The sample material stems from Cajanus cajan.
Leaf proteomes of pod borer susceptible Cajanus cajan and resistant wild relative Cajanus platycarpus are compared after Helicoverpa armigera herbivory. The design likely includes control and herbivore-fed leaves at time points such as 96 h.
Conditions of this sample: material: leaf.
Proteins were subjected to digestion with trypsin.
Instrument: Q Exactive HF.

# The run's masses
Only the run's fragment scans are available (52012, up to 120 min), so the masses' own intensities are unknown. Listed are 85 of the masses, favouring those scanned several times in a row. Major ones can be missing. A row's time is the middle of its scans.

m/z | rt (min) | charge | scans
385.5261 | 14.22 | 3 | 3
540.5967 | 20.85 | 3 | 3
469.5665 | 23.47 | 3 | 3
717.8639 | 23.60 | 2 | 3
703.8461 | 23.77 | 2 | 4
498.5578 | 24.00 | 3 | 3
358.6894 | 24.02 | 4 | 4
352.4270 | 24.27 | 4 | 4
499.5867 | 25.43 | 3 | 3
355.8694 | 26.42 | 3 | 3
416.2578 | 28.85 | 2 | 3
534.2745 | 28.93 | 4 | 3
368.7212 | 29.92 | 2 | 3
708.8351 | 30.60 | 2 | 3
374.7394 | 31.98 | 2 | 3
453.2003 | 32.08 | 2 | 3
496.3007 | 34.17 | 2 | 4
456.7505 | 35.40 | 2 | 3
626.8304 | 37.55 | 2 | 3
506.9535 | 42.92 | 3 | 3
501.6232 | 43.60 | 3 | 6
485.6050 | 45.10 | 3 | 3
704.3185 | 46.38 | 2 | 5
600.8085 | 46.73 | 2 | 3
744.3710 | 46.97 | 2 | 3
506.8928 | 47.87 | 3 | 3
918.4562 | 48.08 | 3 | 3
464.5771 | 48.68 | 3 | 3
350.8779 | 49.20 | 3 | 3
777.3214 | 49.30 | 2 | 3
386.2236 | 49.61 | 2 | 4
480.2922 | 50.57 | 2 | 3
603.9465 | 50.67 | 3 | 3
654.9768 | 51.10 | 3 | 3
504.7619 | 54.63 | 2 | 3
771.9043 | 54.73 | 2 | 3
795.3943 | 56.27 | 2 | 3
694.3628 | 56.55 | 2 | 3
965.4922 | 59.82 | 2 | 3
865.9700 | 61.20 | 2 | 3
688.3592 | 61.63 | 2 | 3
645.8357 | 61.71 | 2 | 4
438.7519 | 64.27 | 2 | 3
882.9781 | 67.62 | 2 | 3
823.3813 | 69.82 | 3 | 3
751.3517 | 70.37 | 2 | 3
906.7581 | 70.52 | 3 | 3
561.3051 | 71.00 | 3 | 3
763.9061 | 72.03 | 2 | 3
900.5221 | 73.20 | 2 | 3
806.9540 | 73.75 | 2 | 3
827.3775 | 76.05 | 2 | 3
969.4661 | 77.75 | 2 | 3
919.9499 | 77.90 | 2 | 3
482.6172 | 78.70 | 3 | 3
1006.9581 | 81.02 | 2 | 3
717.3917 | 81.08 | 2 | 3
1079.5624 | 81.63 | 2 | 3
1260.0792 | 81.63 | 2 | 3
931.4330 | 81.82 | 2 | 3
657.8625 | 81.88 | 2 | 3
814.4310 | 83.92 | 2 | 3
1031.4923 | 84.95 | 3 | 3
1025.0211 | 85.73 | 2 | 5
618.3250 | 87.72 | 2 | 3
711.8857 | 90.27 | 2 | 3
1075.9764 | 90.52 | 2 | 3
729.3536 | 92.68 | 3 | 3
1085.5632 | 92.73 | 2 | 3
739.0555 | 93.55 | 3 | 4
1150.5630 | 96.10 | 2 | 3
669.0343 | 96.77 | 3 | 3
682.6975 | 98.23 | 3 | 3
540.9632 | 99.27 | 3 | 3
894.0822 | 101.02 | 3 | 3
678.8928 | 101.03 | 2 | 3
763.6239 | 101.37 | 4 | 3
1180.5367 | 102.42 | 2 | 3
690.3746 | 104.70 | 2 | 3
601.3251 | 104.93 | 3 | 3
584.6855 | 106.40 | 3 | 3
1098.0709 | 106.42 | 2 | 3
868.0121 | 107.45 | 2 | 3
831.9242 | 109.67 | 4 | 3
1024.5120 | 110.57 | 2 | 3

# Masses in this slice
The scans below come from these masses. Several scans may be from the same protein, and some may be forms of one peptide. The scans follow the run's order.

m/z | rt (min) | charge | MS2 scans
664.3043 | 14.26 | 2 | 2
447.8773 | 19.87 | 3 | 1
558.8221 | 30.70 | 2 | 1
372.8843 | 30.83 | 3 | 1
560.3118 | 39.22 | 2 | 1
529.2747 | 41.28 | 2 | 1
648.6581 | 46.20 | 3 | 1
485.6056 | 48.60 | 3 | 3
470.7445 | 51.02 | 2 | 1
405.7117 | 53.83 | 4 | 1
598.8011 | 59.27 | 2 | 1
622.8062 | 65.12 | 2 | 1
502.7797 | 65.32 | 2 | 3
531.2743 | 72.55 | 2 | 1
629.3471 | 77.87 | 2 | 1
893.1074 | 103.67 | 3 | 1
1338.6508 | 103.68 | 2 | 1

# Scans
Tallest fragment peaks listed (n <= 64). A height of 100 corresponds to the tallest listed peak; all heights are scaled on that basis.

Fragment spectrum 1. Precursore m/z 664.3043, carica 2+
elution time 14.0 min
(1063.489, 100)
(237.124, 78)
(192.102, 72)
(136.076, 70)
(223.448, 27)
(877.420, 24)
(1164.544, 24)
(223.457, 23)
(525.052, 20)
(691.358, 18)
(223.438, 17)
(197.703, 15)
Putative peptide: YTGEGESEEAKK [fairly confident]
Interpreted peaks: 136.08 -> imm Y; 237.12 -> a2; 691.36 -> y6; 877.42 -> y8; 1063.49 -> y10; 1164.54 -> y11

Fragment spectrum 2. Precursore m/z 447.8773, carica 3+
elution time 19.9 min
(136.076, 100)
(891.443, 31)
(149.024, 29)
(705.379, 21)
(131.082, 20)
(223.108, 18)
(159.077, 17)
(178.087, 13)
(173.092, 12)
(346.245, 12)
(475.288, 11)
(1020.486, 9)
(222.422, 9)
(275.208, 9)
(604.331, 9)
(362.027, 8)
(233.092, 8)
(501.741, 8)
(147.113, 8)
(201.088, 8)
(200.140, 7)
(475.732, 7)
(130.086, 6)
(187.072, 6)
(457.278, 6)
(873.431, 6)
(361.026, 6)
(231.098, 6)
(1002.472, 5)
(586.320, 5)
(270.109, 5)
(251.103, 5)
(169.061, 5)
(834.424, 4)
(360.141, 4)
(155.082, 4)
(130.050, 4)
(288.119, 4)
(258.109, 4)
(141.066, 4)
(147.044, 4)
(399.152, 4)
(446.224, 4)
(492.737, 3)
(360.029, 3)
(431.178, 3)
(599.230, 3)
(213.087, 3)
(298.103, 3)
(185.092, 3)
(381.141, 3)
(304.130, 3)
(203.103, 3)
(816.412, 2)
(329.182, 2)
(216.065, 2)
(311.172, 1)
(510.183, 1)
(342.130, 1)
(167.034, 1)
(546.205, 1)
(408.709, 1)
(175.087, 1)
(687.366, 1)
Putative peptide: no reliable match

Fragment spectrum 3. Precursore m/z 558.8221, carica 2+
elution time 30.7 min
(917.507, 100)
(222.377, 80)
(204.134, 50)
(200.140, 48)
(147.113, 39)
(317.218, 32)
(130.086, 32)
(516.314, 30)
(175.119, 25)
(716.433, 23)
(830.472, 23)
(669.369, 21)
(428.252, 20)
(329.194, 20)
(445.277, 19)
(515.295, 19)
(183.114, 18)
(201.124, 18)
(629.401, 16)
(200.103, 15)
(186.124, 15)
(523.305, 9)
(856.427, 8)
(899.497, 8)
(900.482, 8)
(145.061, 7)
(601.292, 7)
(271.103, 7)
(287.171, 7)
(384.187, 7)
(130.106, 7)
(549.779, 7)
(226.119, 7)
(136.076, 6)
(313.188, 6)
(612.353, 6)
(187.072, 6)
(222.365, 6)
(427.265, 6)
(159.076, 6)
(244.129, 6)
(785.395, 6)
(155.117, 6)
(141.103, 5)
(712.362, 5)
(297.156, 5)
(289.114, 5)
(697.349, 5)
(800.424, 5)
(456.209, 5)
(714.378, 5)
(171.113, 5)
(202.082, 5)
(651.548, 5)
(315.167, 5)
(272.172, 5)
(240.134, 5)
Putative peptide: AKSNSLAQLGK [confident]
Interpreted peaks: 130.09 -> y1-NH3; 147.11 -> y1; 171.11 -> int. LG; 183.11 -> b2-NH3; 186.12 -> y2-H2O; 200.10 -> int. AQ; 200.14 -> b2; 201.12 -> int. SL; 202.08 -> int. SN; 204.13 -> y2; 271.10 -> int. SNS-H2O; 287.17 -> b3; 289.11 -> int. SNS; 297.16 -> int. NSL-H2O; 313.19 -> int. LAQ; 315.17 -> int. NSL; 317.22 -> y3; 384.19 -> b4-NH3; 427.27 -> y4-H2O; 428.25 -> y4-NH3; 445.28 -> y4; 516.31 -> y5; 523.31 -> y10²⁺; 629.40 -> y6; 716.43 -> y7; 800.42 -> b8; 830.47 -> y8; 899.50 -> y9-H2O; 900.48 -> y9-NH3; 917.51 -> y9

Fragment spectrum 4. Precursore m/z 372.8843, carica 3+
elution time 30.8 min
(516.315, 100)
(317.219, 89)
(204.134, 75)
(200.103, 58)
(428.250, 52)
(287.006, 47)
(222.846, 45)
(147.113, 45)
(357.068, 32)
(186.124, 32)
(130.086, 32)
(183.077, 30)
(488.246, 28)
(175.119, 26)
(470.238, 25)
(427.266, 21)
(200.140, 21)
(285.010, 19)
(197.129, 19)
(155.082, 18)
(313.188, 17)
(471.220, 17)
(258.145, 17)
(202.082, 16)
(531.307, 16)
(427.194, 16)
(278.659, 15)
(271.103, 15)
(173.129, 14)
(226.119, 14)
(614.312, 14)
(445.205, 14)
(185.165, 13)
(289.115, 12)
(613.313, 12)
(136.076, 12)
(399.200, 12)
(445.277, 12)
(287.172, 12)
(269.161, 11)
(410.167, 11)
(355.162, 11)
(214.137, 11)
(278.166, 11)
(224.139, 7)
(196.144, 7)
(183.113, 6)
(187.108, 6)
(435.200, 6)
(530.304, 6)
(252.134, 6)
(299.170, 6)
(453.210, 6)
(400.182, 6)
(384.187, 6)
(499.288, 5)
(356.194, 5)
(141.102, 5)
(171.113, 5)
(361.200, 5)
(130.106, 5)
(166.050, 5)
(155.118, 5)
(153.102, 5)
Same neutral mass as scan 3, in a different charge state and at about the same time. Recurring here: that scan's b2, b3, y1, y2, y3, y4 and y5.
Putative peptide: AKSNSLAQLGK [confident]
Interpreted peaks: 130.09 -> y1-NH3; 147.11 -> y1; 171.11 -> int. LG; 183.11 -> b2-NH3; 186.12 -> y2-H2O; 187.11 -> y2-NH3; 200.10 -> int. AQ; 200.14 -> b2; 202.08 -> int. SN; 204.13 -> y2; 269.16 -> b3-H2O; 271.10 -> int. SNS-H2O; 287.17 -> b3; 289.12 -> int. SNS; 299.17 -> int. QLG; 313.19 -> int. LAQ; 317.22 -> y3; 384.19 -> b4-NH3; 427.27 -> y4-H2O; 428.25 -> y4-NH3; 445.28 -> y4; 470.24 -> b5-H2O; 471.22 -> b5-NH3; 488.25 -> b5; 499.29 -> y5-NH3; 516.32 -> y5

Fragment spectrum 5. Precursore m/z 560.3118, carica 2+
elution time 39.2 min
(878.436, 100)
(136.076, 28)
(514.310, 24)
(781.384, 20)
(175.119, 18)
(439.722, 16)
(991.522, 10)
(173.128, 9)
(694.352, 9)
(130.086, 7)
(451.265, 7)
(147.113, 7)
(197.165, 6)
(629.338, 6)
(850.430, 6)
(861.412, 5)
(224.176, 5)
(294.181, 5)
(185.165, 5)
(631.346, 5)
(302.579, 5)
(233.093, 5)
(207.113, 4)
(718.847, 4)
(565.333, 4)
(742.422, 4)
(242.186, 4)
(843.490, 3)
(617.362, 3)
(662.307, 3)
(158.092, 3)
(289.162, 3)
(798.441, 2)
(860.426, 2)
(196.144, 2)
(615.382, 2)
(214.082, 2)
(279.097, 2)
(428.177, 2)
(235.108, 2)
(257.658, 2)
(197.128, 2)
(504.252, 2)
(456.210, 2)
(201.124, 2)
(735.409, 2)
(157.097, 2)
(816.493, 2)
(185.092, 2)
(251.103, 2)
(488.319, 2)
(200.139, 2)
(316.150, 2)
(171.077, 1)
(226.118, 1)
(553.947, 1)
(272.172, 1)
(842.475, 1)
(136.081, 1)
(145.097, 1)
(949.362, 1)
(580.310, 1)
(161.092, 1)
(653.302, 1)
Putative peptide: KLPSNEYIR [confident]
Interpreted peaks: 136.08 -> imm Y; 157.10 -> int. PS-CO; 158.09 -> y1-NH3; 175.12 -> y1; 185.09 -> int. PS; 224.18 -> b2-H2O; 242.19 -> b2; 428.18 -> int. PSNE; 439.72 -> y7²⁺; 451.27 -> y3; 580.31 -> y4; 694.35 -> y5; 781.38 -> y6; 860.43 -> y7-H2O; 861.41 -> y7-NH3; 878.44 -> y7; 991.52 -> y8

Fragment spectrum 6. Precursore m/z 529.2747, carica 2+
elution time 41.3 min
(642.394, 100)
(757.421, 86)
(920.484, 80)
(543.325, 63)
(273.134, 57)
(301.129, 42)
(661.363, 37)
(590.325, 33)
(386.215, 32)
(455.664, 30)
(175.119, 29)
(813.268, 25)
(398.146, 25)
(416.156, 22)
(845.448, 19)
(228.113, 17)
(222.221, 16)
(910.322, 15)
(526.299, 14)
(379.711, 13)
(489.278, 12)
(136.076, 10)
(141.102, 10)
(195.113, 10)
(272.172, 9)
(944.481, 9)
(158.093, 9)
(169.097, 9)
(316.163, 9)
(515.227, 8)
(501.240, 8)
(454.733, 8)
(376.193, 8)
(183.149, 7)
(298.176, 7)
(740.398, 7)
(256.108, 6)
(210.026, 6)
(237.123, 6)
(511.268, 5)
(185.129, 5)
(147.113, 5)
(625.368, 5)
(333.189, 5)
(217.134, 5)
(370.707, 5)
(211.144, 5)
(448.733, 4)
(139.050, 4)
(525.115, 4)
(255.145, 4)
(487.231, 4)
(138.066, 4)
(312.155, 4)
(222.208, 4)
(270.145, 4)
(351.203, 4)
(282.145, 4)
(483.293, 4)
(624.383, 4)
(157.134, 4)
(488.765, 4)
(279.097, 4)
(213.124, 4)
Putative peptide: HYDVPISAR [confident]
Interpreted peaks: 136.08 -> imm Y; 158.09 -> y1-NH3; 175.12 -> y1; 183.15 -> int. PI-CO; 211.14 -> int. PI; 273.13 -> a2; 279.10 -> int. YD; 298.18 -> int. PIS; 301.13 -> b2; 312.16 -> int. DVP; 316.16 -> y3-NH3; 333.19 -> y3; 398.15 -> b3-H2O; 416.16 -> b3; 487.23 -> a4; 515.23 -> b4; 526.30 -> y5-NH3; 543.33 -> y5; 624.38 -> y6-H2O; 625.37 -> y6-NH3; 642.39 -> y6; 740.40 -> y7-NH3; 757.42 -> y7; 920.48 -> y8

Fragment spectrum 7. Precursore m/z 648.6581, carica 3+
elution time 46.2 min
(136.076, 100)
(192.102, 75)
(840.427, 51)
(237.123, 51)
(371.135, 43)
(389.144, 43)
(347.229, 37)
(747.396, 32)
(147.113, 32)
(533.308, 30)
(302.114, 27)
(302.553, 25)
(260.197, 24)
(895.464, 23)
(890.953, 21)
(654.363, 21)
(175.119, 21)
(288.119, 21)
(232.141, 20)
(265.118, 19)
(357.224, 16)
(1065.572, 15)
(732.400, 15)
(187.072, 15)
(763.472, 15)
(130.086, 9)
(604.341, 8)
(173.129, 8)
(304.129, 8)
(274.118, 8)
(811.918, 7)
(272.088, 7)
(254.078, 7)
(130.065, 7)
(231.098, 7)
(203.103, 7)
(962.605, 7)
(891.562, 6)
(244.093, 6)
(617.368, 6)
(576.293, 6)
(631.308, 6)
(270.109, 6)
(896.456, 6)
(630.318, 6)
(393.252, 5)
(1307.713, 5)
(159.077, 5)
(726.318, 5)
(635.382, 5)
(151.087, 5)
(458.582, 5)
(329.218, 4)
Putative peptide: YTGEGESEEAKKELFVK [confident]
Interpreted peaks: 130.09 -> y1-NH3; 136.08 -> imm Y; 147.11 -> y1; 159.08 -> int. TG; 187.07 -> int. GE; 237.12 -> a2; 244.09 -> int. GEG; 265.12 -> b2; 270.11 -> int. TGE-H2O; 288.12 -> int. TGE; 304.13 -> b3-H2O; 393.25 -> y3; 617.37 -> y5-H2O; 635.38 -> y5; 654.36 -> y11²⁺; 747.40 -> y13²⁺; 763.47 -> y6; 811.92 -> y14²⁺; 840.43 -> y15²⁺; 890.95 -> y16²⁺; 891.56 -> y7; 962.61 -> y8; 1307.71 -> y11

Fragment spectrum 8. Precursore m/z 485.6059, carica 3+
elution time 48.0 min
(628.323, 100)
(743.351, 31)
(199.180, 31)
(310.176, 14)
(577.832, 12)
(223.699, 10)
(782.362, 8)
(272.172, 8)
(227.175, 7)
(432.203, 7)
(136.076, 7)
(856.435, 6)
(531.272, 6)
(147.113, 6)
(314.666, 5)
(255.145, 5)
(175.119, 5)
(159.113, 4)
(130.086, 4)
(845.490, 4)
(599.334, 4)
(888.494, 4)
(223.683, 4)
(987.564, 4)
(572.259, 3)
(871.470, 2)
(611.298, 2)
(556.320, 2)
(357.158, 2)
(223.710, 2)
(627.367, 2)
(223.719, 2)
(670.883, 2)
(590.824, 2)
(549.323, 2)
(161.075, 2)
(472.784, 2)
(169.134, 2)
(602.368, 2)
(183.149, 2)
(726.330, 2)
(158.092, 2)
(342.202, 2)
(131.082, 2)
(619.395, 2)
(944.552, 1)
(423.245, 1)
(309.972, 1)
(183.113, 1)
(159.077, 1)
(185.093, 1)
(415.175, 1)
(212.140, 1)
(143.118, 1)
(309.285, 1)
Putative peptide: unidentified

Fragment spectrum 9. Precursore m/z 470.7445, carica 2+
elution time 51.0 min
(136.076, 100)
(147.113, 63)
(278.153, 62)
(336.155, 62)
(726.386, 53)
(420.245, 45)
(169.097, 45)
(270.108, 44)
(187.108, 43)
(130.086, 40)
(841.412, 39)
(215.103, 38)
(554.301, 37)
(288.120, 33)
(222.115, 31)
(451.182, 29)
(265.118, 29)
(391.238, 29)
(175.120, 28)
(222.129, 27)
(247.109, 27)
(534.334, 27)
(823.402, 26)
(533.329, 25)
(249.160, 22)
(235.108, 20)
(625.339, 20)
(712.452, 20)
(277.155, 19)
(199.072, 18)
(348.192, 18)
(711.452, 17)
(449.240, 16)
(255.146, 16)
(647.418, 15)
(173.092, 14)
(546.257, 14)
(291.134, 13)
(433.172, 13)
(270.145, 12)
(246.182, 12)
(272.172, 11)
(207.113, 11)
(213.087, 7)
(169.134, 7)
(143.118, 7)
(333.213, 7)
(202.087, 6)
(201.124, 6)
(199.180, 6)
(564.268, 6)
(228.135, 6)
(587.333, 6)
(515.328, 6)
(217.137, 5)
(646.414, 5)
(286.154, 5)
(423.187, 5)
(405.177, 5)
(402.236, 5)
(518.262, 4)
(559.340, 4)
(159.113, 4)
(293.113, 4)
Putative peptide: VDTAYLMK [confident]
Interpreted peaks: 130.09 -> y1-NH3; 136.08 -> imm Y; 147.11 -> y1; 187.11 -> a2; 215.10 -> b2; 270.11 -> int. DTA-H2O; 278.15 -> y2; 288.12 -> int. DTA; 336.16 -> int. TAY; 348.19 -> int. AYL; 391.24 -> y3; 449.24 -> int. TAYL; 451.18 -> int. DTAY; 554.30 -> y4; 625.34 -> y5; 726.39 -> y6; 823.40 -> y7-H2O; 841.41 -> y7
Looks chimeric with: EYIISSVK (2+), giving 246.18 -> y2; 293.11 -> b2; 333.21 -> y3; 420.25 -> y4; 533.33 -> y5; 646.41 -> y6

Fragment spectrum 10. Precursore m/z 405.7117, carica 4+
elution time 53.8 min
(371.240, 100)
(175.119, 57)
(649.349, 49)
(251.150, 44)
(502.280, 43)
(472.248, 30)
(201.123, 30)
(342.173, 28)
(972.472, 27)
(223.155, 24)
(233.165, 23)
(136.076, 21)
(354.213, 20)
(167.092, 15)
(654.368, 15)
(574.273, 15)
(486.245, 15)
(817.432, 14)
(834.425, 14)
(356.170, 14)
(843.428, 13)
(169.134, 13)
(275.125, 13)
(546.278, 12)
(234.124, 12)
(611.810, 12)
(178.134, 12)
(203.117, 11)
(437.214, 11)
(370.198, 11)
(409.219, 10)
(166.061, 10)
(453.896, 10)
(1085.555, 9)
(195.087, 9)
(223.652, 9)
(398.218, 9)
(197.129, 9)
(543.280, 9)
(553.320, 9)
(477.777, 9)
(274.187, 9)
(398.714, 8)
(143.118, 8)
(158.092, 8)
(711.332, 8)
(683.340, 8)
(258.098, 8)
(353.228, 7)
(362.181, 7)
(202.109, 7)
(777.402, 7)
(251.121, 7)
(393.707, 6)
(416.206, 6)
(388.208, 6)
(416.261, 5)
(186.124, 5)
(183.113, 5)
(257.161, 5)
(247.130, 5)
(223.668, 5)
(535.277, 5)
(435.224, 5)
Putative peptide: FLHHLEGHFMPVR [confident]
Interpreted peaks: 158.09 -> y1-NH3; 167.09 -> int. GH-CO; 169.13 -> int. PV-CO; 175.12 -> y1; 186.12 -> y3²⁺; 195.09 -> int. GH; 197.13 -> int. PV; 223.16 -> int. LH-CO; 233.17 -> a2; 247.13 -> int. HH-CO; 251.15 -> int. LH; 257.16 -> y2-NH3; 274.19 -> y2; 275.13 -> int. HH; 353.23 -> y3-H2O; 354.21 -> y3-NH3; 371.24 -> y3; 388.21 -> int. LHH; 393.71 -> y6²⁺; 398.22 -> b3; 437.21 -> int. HLEG; 453.90 -> y11³⁺; 486.25 -> b8²⁺; 502.28 -> y4; 535.28 -> b4; 543.28 -> y9²⁺; 611.81 -> y10²⁺; 649.35 -> y5; 777.40 -> b6; 834.43 -> b7; 843.43 -> y7; 972.47 -> y8; 1085.56 -> y9

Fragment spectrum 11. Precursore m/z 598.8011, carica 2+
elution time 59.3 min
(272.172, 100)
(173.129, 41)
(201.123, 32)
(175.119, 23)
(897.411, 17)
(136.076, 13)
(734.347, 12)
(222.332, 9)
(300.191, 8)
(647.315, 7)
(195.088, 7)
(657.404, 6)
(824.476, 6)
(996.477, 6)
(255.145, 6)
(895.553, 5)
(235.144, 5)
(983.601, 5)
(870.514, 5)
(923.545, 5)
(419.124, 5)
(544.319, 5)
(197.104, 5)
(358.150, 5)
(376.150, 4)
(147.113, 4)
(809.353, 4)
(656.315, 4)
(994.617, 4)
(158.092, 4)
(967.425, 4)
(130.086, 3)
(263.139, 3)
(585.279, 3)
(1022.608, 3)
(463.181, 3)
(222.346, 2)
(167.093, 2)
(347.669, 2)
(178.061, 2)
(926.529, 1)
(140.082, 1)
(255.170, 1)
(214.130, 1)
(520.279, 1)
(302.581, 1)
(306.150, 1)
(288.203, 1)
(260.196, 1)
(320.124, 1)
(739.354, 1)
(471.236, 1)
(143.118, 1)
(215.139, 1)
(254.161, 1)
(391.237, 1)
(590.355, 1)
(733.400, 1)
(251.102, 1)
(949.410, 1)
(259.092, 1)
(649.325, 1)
Putative peptide: SLVYSPYDPR [confident]
Interpreted peaks: 136.08 -> imm Y; 158.09 -> y1-NH3; 173.13 -> a2; 175.12 -> y1; 201.12 -> b2; 235.14 -> int. VY-CO; 251.10 -> int. YS; 254.16 -> y2-H2O; 255.15 -> y2-NH3; 263.14 -> int. VY; 272.17 -> y2; 300.19 -> b3; 376.15 -> int. PYD; 463.18 -> int. SPYD; 647.32 -> y5; 734.35 -> y6; 897.41 -> y7; 996.48 -> y8
Looks chimeric with: GHYLNATAGTC(+57.02)EEMIK (3+), giving 147.11 -> y1; 195.09 -> b2; 260.20 -> y2; 358.15 -> b3; 391.24 -> y3; 471.24 -> b4; 520.28 -> y4; 585.28 -> b5; 649.33 -> y5; 656.32 -> b6; 809.35 -> y6; 967.43 -> y8

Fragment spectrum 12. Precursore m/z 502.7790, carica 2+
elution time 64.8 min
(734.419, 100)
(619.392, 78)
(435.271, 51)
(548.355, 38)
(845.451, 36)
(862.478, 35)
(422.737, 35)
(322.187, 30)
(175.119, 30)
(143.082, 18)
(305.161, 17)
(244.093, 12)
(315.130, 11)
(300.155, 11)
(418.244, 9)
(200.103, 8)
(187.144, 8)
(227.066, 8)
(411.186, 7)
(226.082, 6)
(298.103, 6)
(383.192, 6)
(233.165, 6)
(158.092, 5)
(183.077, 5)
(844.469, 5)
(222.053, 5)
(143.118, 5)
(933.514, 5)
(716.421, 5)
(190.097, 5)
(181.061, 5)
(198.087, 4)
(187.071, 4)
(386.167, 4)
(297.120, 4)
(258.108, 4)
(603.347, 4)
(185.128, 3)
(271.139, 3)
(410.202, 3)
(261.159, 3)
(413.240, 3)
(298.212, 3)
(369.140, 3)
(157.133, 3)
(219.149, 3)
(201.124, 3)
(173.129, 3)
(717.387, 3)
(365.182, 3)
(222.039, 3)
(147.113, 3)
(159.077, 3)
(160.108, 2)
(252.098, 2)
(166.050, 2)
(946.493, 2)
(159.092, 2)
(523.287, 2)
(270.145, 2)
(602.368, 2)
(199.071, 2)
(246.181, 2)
Putative peptide: AAQDALLFR [confident]
Interpreted peaks: 143.08 -> b2; 157.13 -> int. AL-CO; 158.09 -> y1-NH3; 159.08 -> int. DA-CO; 175.12 -> y1; 185.13 -> int. AL; 187.07 -> int. DA; 200.10 -> int. AQ; 233.17 -> int. LF-CO; 244.09 -> int. QD; 261.16 -> int. LF; 271.14 -> b3; 298.21 -> int. ALL; 300.16 -> int. DAL; 305.16 -> y2-NH3; 315.13 -> int. AQD; 322.19 -> y2; 369.14 -> b4-NH3; 386.17 -> b4; 413.24 -> int. DALL; 418.24 -> y3-NH3; 422.74 -> y7-H2O²⁺; 435.27 -> y3; 548.36 -> y4; 602.37 -> y5-NH3; 619.39 -> y5; 717.39 -> y6-NH3; 734.42 -> y6; 844.47 -> y7-H2O; 845.45 -> y7-NH3; 862.48 -> y7; 933.51 -> y8

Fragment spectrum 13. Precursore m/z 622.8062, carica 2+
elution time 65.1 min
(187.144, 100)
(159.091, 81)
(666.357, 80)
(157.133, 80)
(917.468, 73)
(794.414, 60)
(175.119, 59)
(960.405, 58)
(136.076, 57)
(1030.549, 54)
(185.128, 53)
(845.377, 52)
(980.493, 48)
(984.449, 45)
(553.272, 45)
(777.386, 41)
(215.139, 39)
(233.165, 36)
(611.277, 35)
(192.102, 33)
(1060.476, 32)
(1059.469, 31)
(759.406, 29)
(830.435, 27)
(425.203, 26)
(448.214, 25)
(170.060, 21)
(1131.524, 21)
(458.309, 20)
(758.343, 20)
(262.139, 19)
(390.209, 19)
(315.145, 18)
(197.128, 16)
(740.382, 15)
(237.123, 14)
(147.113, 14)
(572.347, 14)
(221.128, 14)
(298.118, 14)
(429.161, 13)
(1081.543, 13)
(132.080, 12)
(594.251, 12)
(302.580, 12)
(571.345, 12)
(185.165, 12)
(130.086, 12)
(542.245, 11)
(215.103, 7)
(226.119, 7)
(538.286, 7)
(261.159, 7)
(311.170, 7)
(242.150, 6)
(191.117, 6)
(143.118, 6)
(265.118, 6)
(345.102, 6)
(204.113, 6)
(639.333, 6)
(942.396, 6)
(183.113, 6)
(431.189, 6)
Putative peptide: LFDETTLYDK [confident]
Interpreted peaks: 130.09 -> y1-NH3; 136.08 -> imm Y; 147.11 -> y1; 233.17 -> a2; 261.16 -> b2; 262.14 -> y2; 425.20 -> y3; 538.29 -> y4; 639.33 -> y5; 740.38 -> y6; 984.45 -> y8; 1131.52 -> y9
Looks chimeric with: YTWQIYSQR (2+), giving 175.12 -> y1; 265.12 -> b2; 390.21 -> y3; 553.27 -> y4; 666.36 -> y5; 794.41 -> y6; 980.49 -> y7; 1081.54 -> y8

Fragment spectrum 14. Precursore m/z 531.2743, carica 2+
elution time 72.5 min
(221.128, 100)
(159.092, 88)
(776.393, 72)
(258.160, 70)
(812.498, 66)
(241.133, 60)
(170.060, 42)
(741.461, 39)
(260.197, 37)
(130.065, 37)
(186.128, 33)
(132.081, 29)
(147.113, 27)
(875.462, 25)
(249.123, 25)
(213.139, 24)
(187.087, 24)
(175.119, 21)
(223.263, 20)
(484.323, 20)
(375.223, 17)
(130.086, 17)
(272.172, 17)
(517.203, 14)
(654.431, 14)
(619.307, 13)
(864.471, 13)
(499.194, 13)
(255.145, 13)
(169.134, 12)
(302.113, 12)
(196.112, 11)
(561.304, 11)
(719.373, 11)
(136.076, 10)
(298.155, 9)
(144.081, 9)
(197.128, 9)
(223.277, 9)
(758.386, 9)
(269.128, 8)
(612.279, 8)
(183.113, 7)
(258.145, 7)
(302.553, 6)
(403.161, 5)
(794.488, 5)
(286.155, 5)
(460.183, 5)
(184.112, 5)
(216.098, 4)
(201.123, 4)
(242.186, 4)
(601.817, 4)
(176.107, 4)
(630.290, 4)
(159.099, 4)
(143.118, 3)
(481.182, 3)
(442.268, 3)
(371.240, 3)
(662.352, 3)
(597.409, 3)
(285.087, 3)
Putative peptide: WVGGTWDLK [confident]
Interpreted peaks: 130.09 -> y1-NH3; 147.11 -> y1; 159.09 -> imm W; 216.10 -> int. GGT; 242.19 -> y2-H2O; 258.16 -> a2; 260.20 -> y2; 286.16 -> b2; 375.22 -> y3; 403.16 -> int. TWD; 460.18 -> int. GTWD; 561.30 -> y4; 662.35 -> y5; 719.37 -> y6; 758.39 -> y7-H2O; 776.39 -> y7; 875.46 -> y8
Looks chimeric with: TFASGILVPR (2+), giving 175.12 -> y1; 249.12 -> b2; 272.17 -> y2; 371.24 -> y3; 484.32 -> y4; 597.41 -> y5; 654.43 -> y6; 741.46 -> y7; 812.50 -> y8

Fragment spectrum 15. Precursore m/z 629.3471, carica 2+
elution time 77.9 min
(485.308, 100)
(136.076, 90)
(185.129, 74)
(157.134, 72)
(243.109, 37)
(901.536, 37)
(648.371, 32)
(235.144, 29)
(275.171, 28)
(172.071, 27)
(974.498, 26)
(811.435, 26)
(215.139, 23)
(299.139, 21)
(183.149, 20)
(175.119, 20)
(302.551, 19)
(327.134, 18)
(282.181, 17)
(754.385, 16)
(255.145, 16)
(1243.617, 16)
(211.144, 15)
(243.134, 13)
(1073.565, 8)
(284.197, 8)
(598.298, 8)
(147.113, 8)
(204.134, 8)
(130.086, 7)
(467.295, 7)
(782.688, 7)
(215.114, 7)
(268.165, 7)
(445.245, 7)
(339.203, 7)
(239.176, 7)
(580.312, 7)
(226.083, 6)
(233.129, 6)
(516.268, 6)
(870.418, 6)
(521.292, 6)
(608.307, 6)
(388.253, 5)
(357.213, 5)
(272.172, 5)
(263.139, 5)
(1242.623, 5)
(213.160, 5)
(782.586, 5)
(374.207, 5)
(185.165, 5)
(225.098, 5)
Putative peptide: ALVYYYPLAGK [confident]
Interpreted peaks: 130.09 -> y1-NH3; 136.08 -> imm Y; 147.11 -> y1; 157.13 -> a2; 183.15 -> int. PL-CO; 185.13 -> b2; 185.17 -> int. LV-CO; 204.13 -> y2; 211.14 -> int. PL; 213.16 -> int. LV; 235.14 -> int. VY-CO; 263.14 -> int. VY; 275.17 -> y3; 282.18 -> int. PLA; 284.20 -> b3; 299.14 -> int. YY-CO; 327.13 -> int. YY; 339.20 -> int. PLAG; 374.21 -> int. YPL; 388.25 -> y4; 445.25 -> int. YPLA; 485.31 -> y5; 648.37 -> y6; 811.44 -> y7; 974.50 -> y8; 1073.57 -> y9

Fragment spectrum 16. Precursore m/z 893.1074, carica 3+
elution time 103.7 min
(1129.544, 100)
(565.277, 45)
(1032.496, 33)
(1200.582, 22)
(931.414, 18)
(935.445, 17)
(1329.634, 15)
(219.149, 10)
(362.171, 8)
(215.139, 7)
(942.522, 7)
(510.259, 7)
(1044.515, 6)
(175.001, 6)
Putative peptide: VFDVDSNATIATLEAPPSEVWQMR at M+1 [fairly confident]
Interpreted peaks: 215.14 -> int. TI; 219.15 -> a2; 362.17 -> b3; 510.26 -> int. PPSEV; 565.28 -> y9²⁺; 931.41 -> b9-H2O; 935.45 -> y7; 1032.50 -> y8; 1044.52 -> b10-H2O; 1129.54 -> y9; 1200.58 -> y10; 1329.63 -> y11

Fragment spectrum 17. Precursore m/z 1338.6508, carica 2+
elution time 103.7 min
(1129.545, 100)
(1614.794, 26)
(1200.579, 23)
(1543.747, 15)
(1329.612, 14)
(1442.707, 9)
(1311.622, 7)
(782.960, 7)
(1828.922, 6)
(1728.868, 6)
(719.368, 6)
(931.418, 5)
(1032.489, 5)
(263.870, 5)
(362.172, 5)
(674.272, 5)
Putative peptide: VFDVDSNATIATLEAPPSEVWQMR [fairly confident]
Interpreted peaks: 362.17 -> b3; 719.37 -> y5; 931.42 -> b9-H2O; 1032.49 -> y8; 1129.55 -> y9; 1200.58 -> y10; 1311.62 -> y11-H2O; 1329.61 -> y11; 1442.71 -> y12; 1543.75 -> y13; 1614.79 -> y14; 1828.92 -> b18

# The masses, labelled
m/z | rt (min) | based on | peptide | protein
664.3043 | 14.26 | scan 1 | YTGEGESEEAKK | Fructose-bisphosphate aldolase (A0A151TMM9)
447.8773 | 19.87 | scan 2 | unknown | -
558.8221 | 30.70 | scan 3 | AKSNSLAQLGK | Fructose-bisphosphate aldolase (A0A151TMM9)
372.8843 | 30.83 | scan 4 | AKSNSLAQLGK | Fructose-bisphosphate aldolase (A0A151TMM9)
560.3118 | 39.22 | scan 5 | KLPSNEYIR | 3'-N-debenzoyl-2'-deoxytaxol N-benzoyltransferase (A0A151UA47)
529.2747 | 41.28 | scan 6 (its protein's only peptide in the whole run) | HYDVPISAR | Monothiol glutaredoxin-S15 (A0A151SGR9) (rests on one peptide)
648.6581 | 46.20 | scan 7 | YTGEGESEEAKKELFVK | Fructose-bisphosphate aldolase (A0A151TMM9)
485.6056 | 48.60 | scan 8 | unknown | -
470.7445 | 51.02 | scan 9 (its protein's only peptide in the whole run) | VDTAYLMK | soluble epoxide hydrolase (A0A151U539) (rests on one peptide)
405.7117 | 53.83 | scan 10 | FLHHLEGHFMPVR | WD repeat-containing protein 61 (A0A151SS38)
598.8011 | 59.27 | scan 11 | SLVYSPYDPR | WD repeat-containing protein 61 (A0A151SS38)
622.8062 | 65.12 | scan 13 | LFDETTLYDK | Light-harvesting complex-like protein 3 isotype 1, chloroplastic (A0A151S9S7)
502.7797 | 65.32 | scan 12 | AAQDALLFR | Fructose-bisphosphate aldolase (A0A151TMM9)
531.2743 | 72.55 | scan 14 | WVGGTWDLK | Light-harvesting complex-like protein 3 isotype 1, chloroplastic (A0A151S9S7)
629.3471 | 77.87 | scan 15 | ALVYYYPLAGK | 3'-N-debenzoyl-2'-deoxytaxol N-benzoyltransferase (A0A151UA47)
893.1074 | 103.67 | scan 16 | VFDVDSNATIATLEAPPSEVWQMR at M+1 | WD repeat-containing protein 61 (A0A151SS38)
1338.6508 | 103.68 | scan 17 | VFDVDSNATIATLEAPPSEVWQMR | WD repeat-containing protein 61 (A0A151SS38)

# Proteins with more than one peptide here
- Scans 1, 3, 4, 7 and 12: 4 peptides of Fructose-bisphosphate aldolase (KK1_021898, A0A151TMM9). These scans cover residues 357-393 of its 397 residues.
- Scans 5 and 15: 2 peptides of 3'-N-debenzoyl-2'-deoxytaxol N-benzoyltransferase (KK1_020405, A0A151UA47). These scans cover residues 74-84 and 342-350 of its 458 residues.
- Scans 10, 11, 16 and 17: 3 peptides of WD repeat-containing protein 61 (KK1_003843, A0A151SS38). These scans cover residues 86-109 and 192-214 of its 321 residues.
- Scans 13 and 14: 2 peptides of Light-harvesting complex-like protein 3 isotype 1, chloroplastic (KK1_026661, A0A151S9S7). These scans cover residues 107-115 and 234-243 of its 260 residues.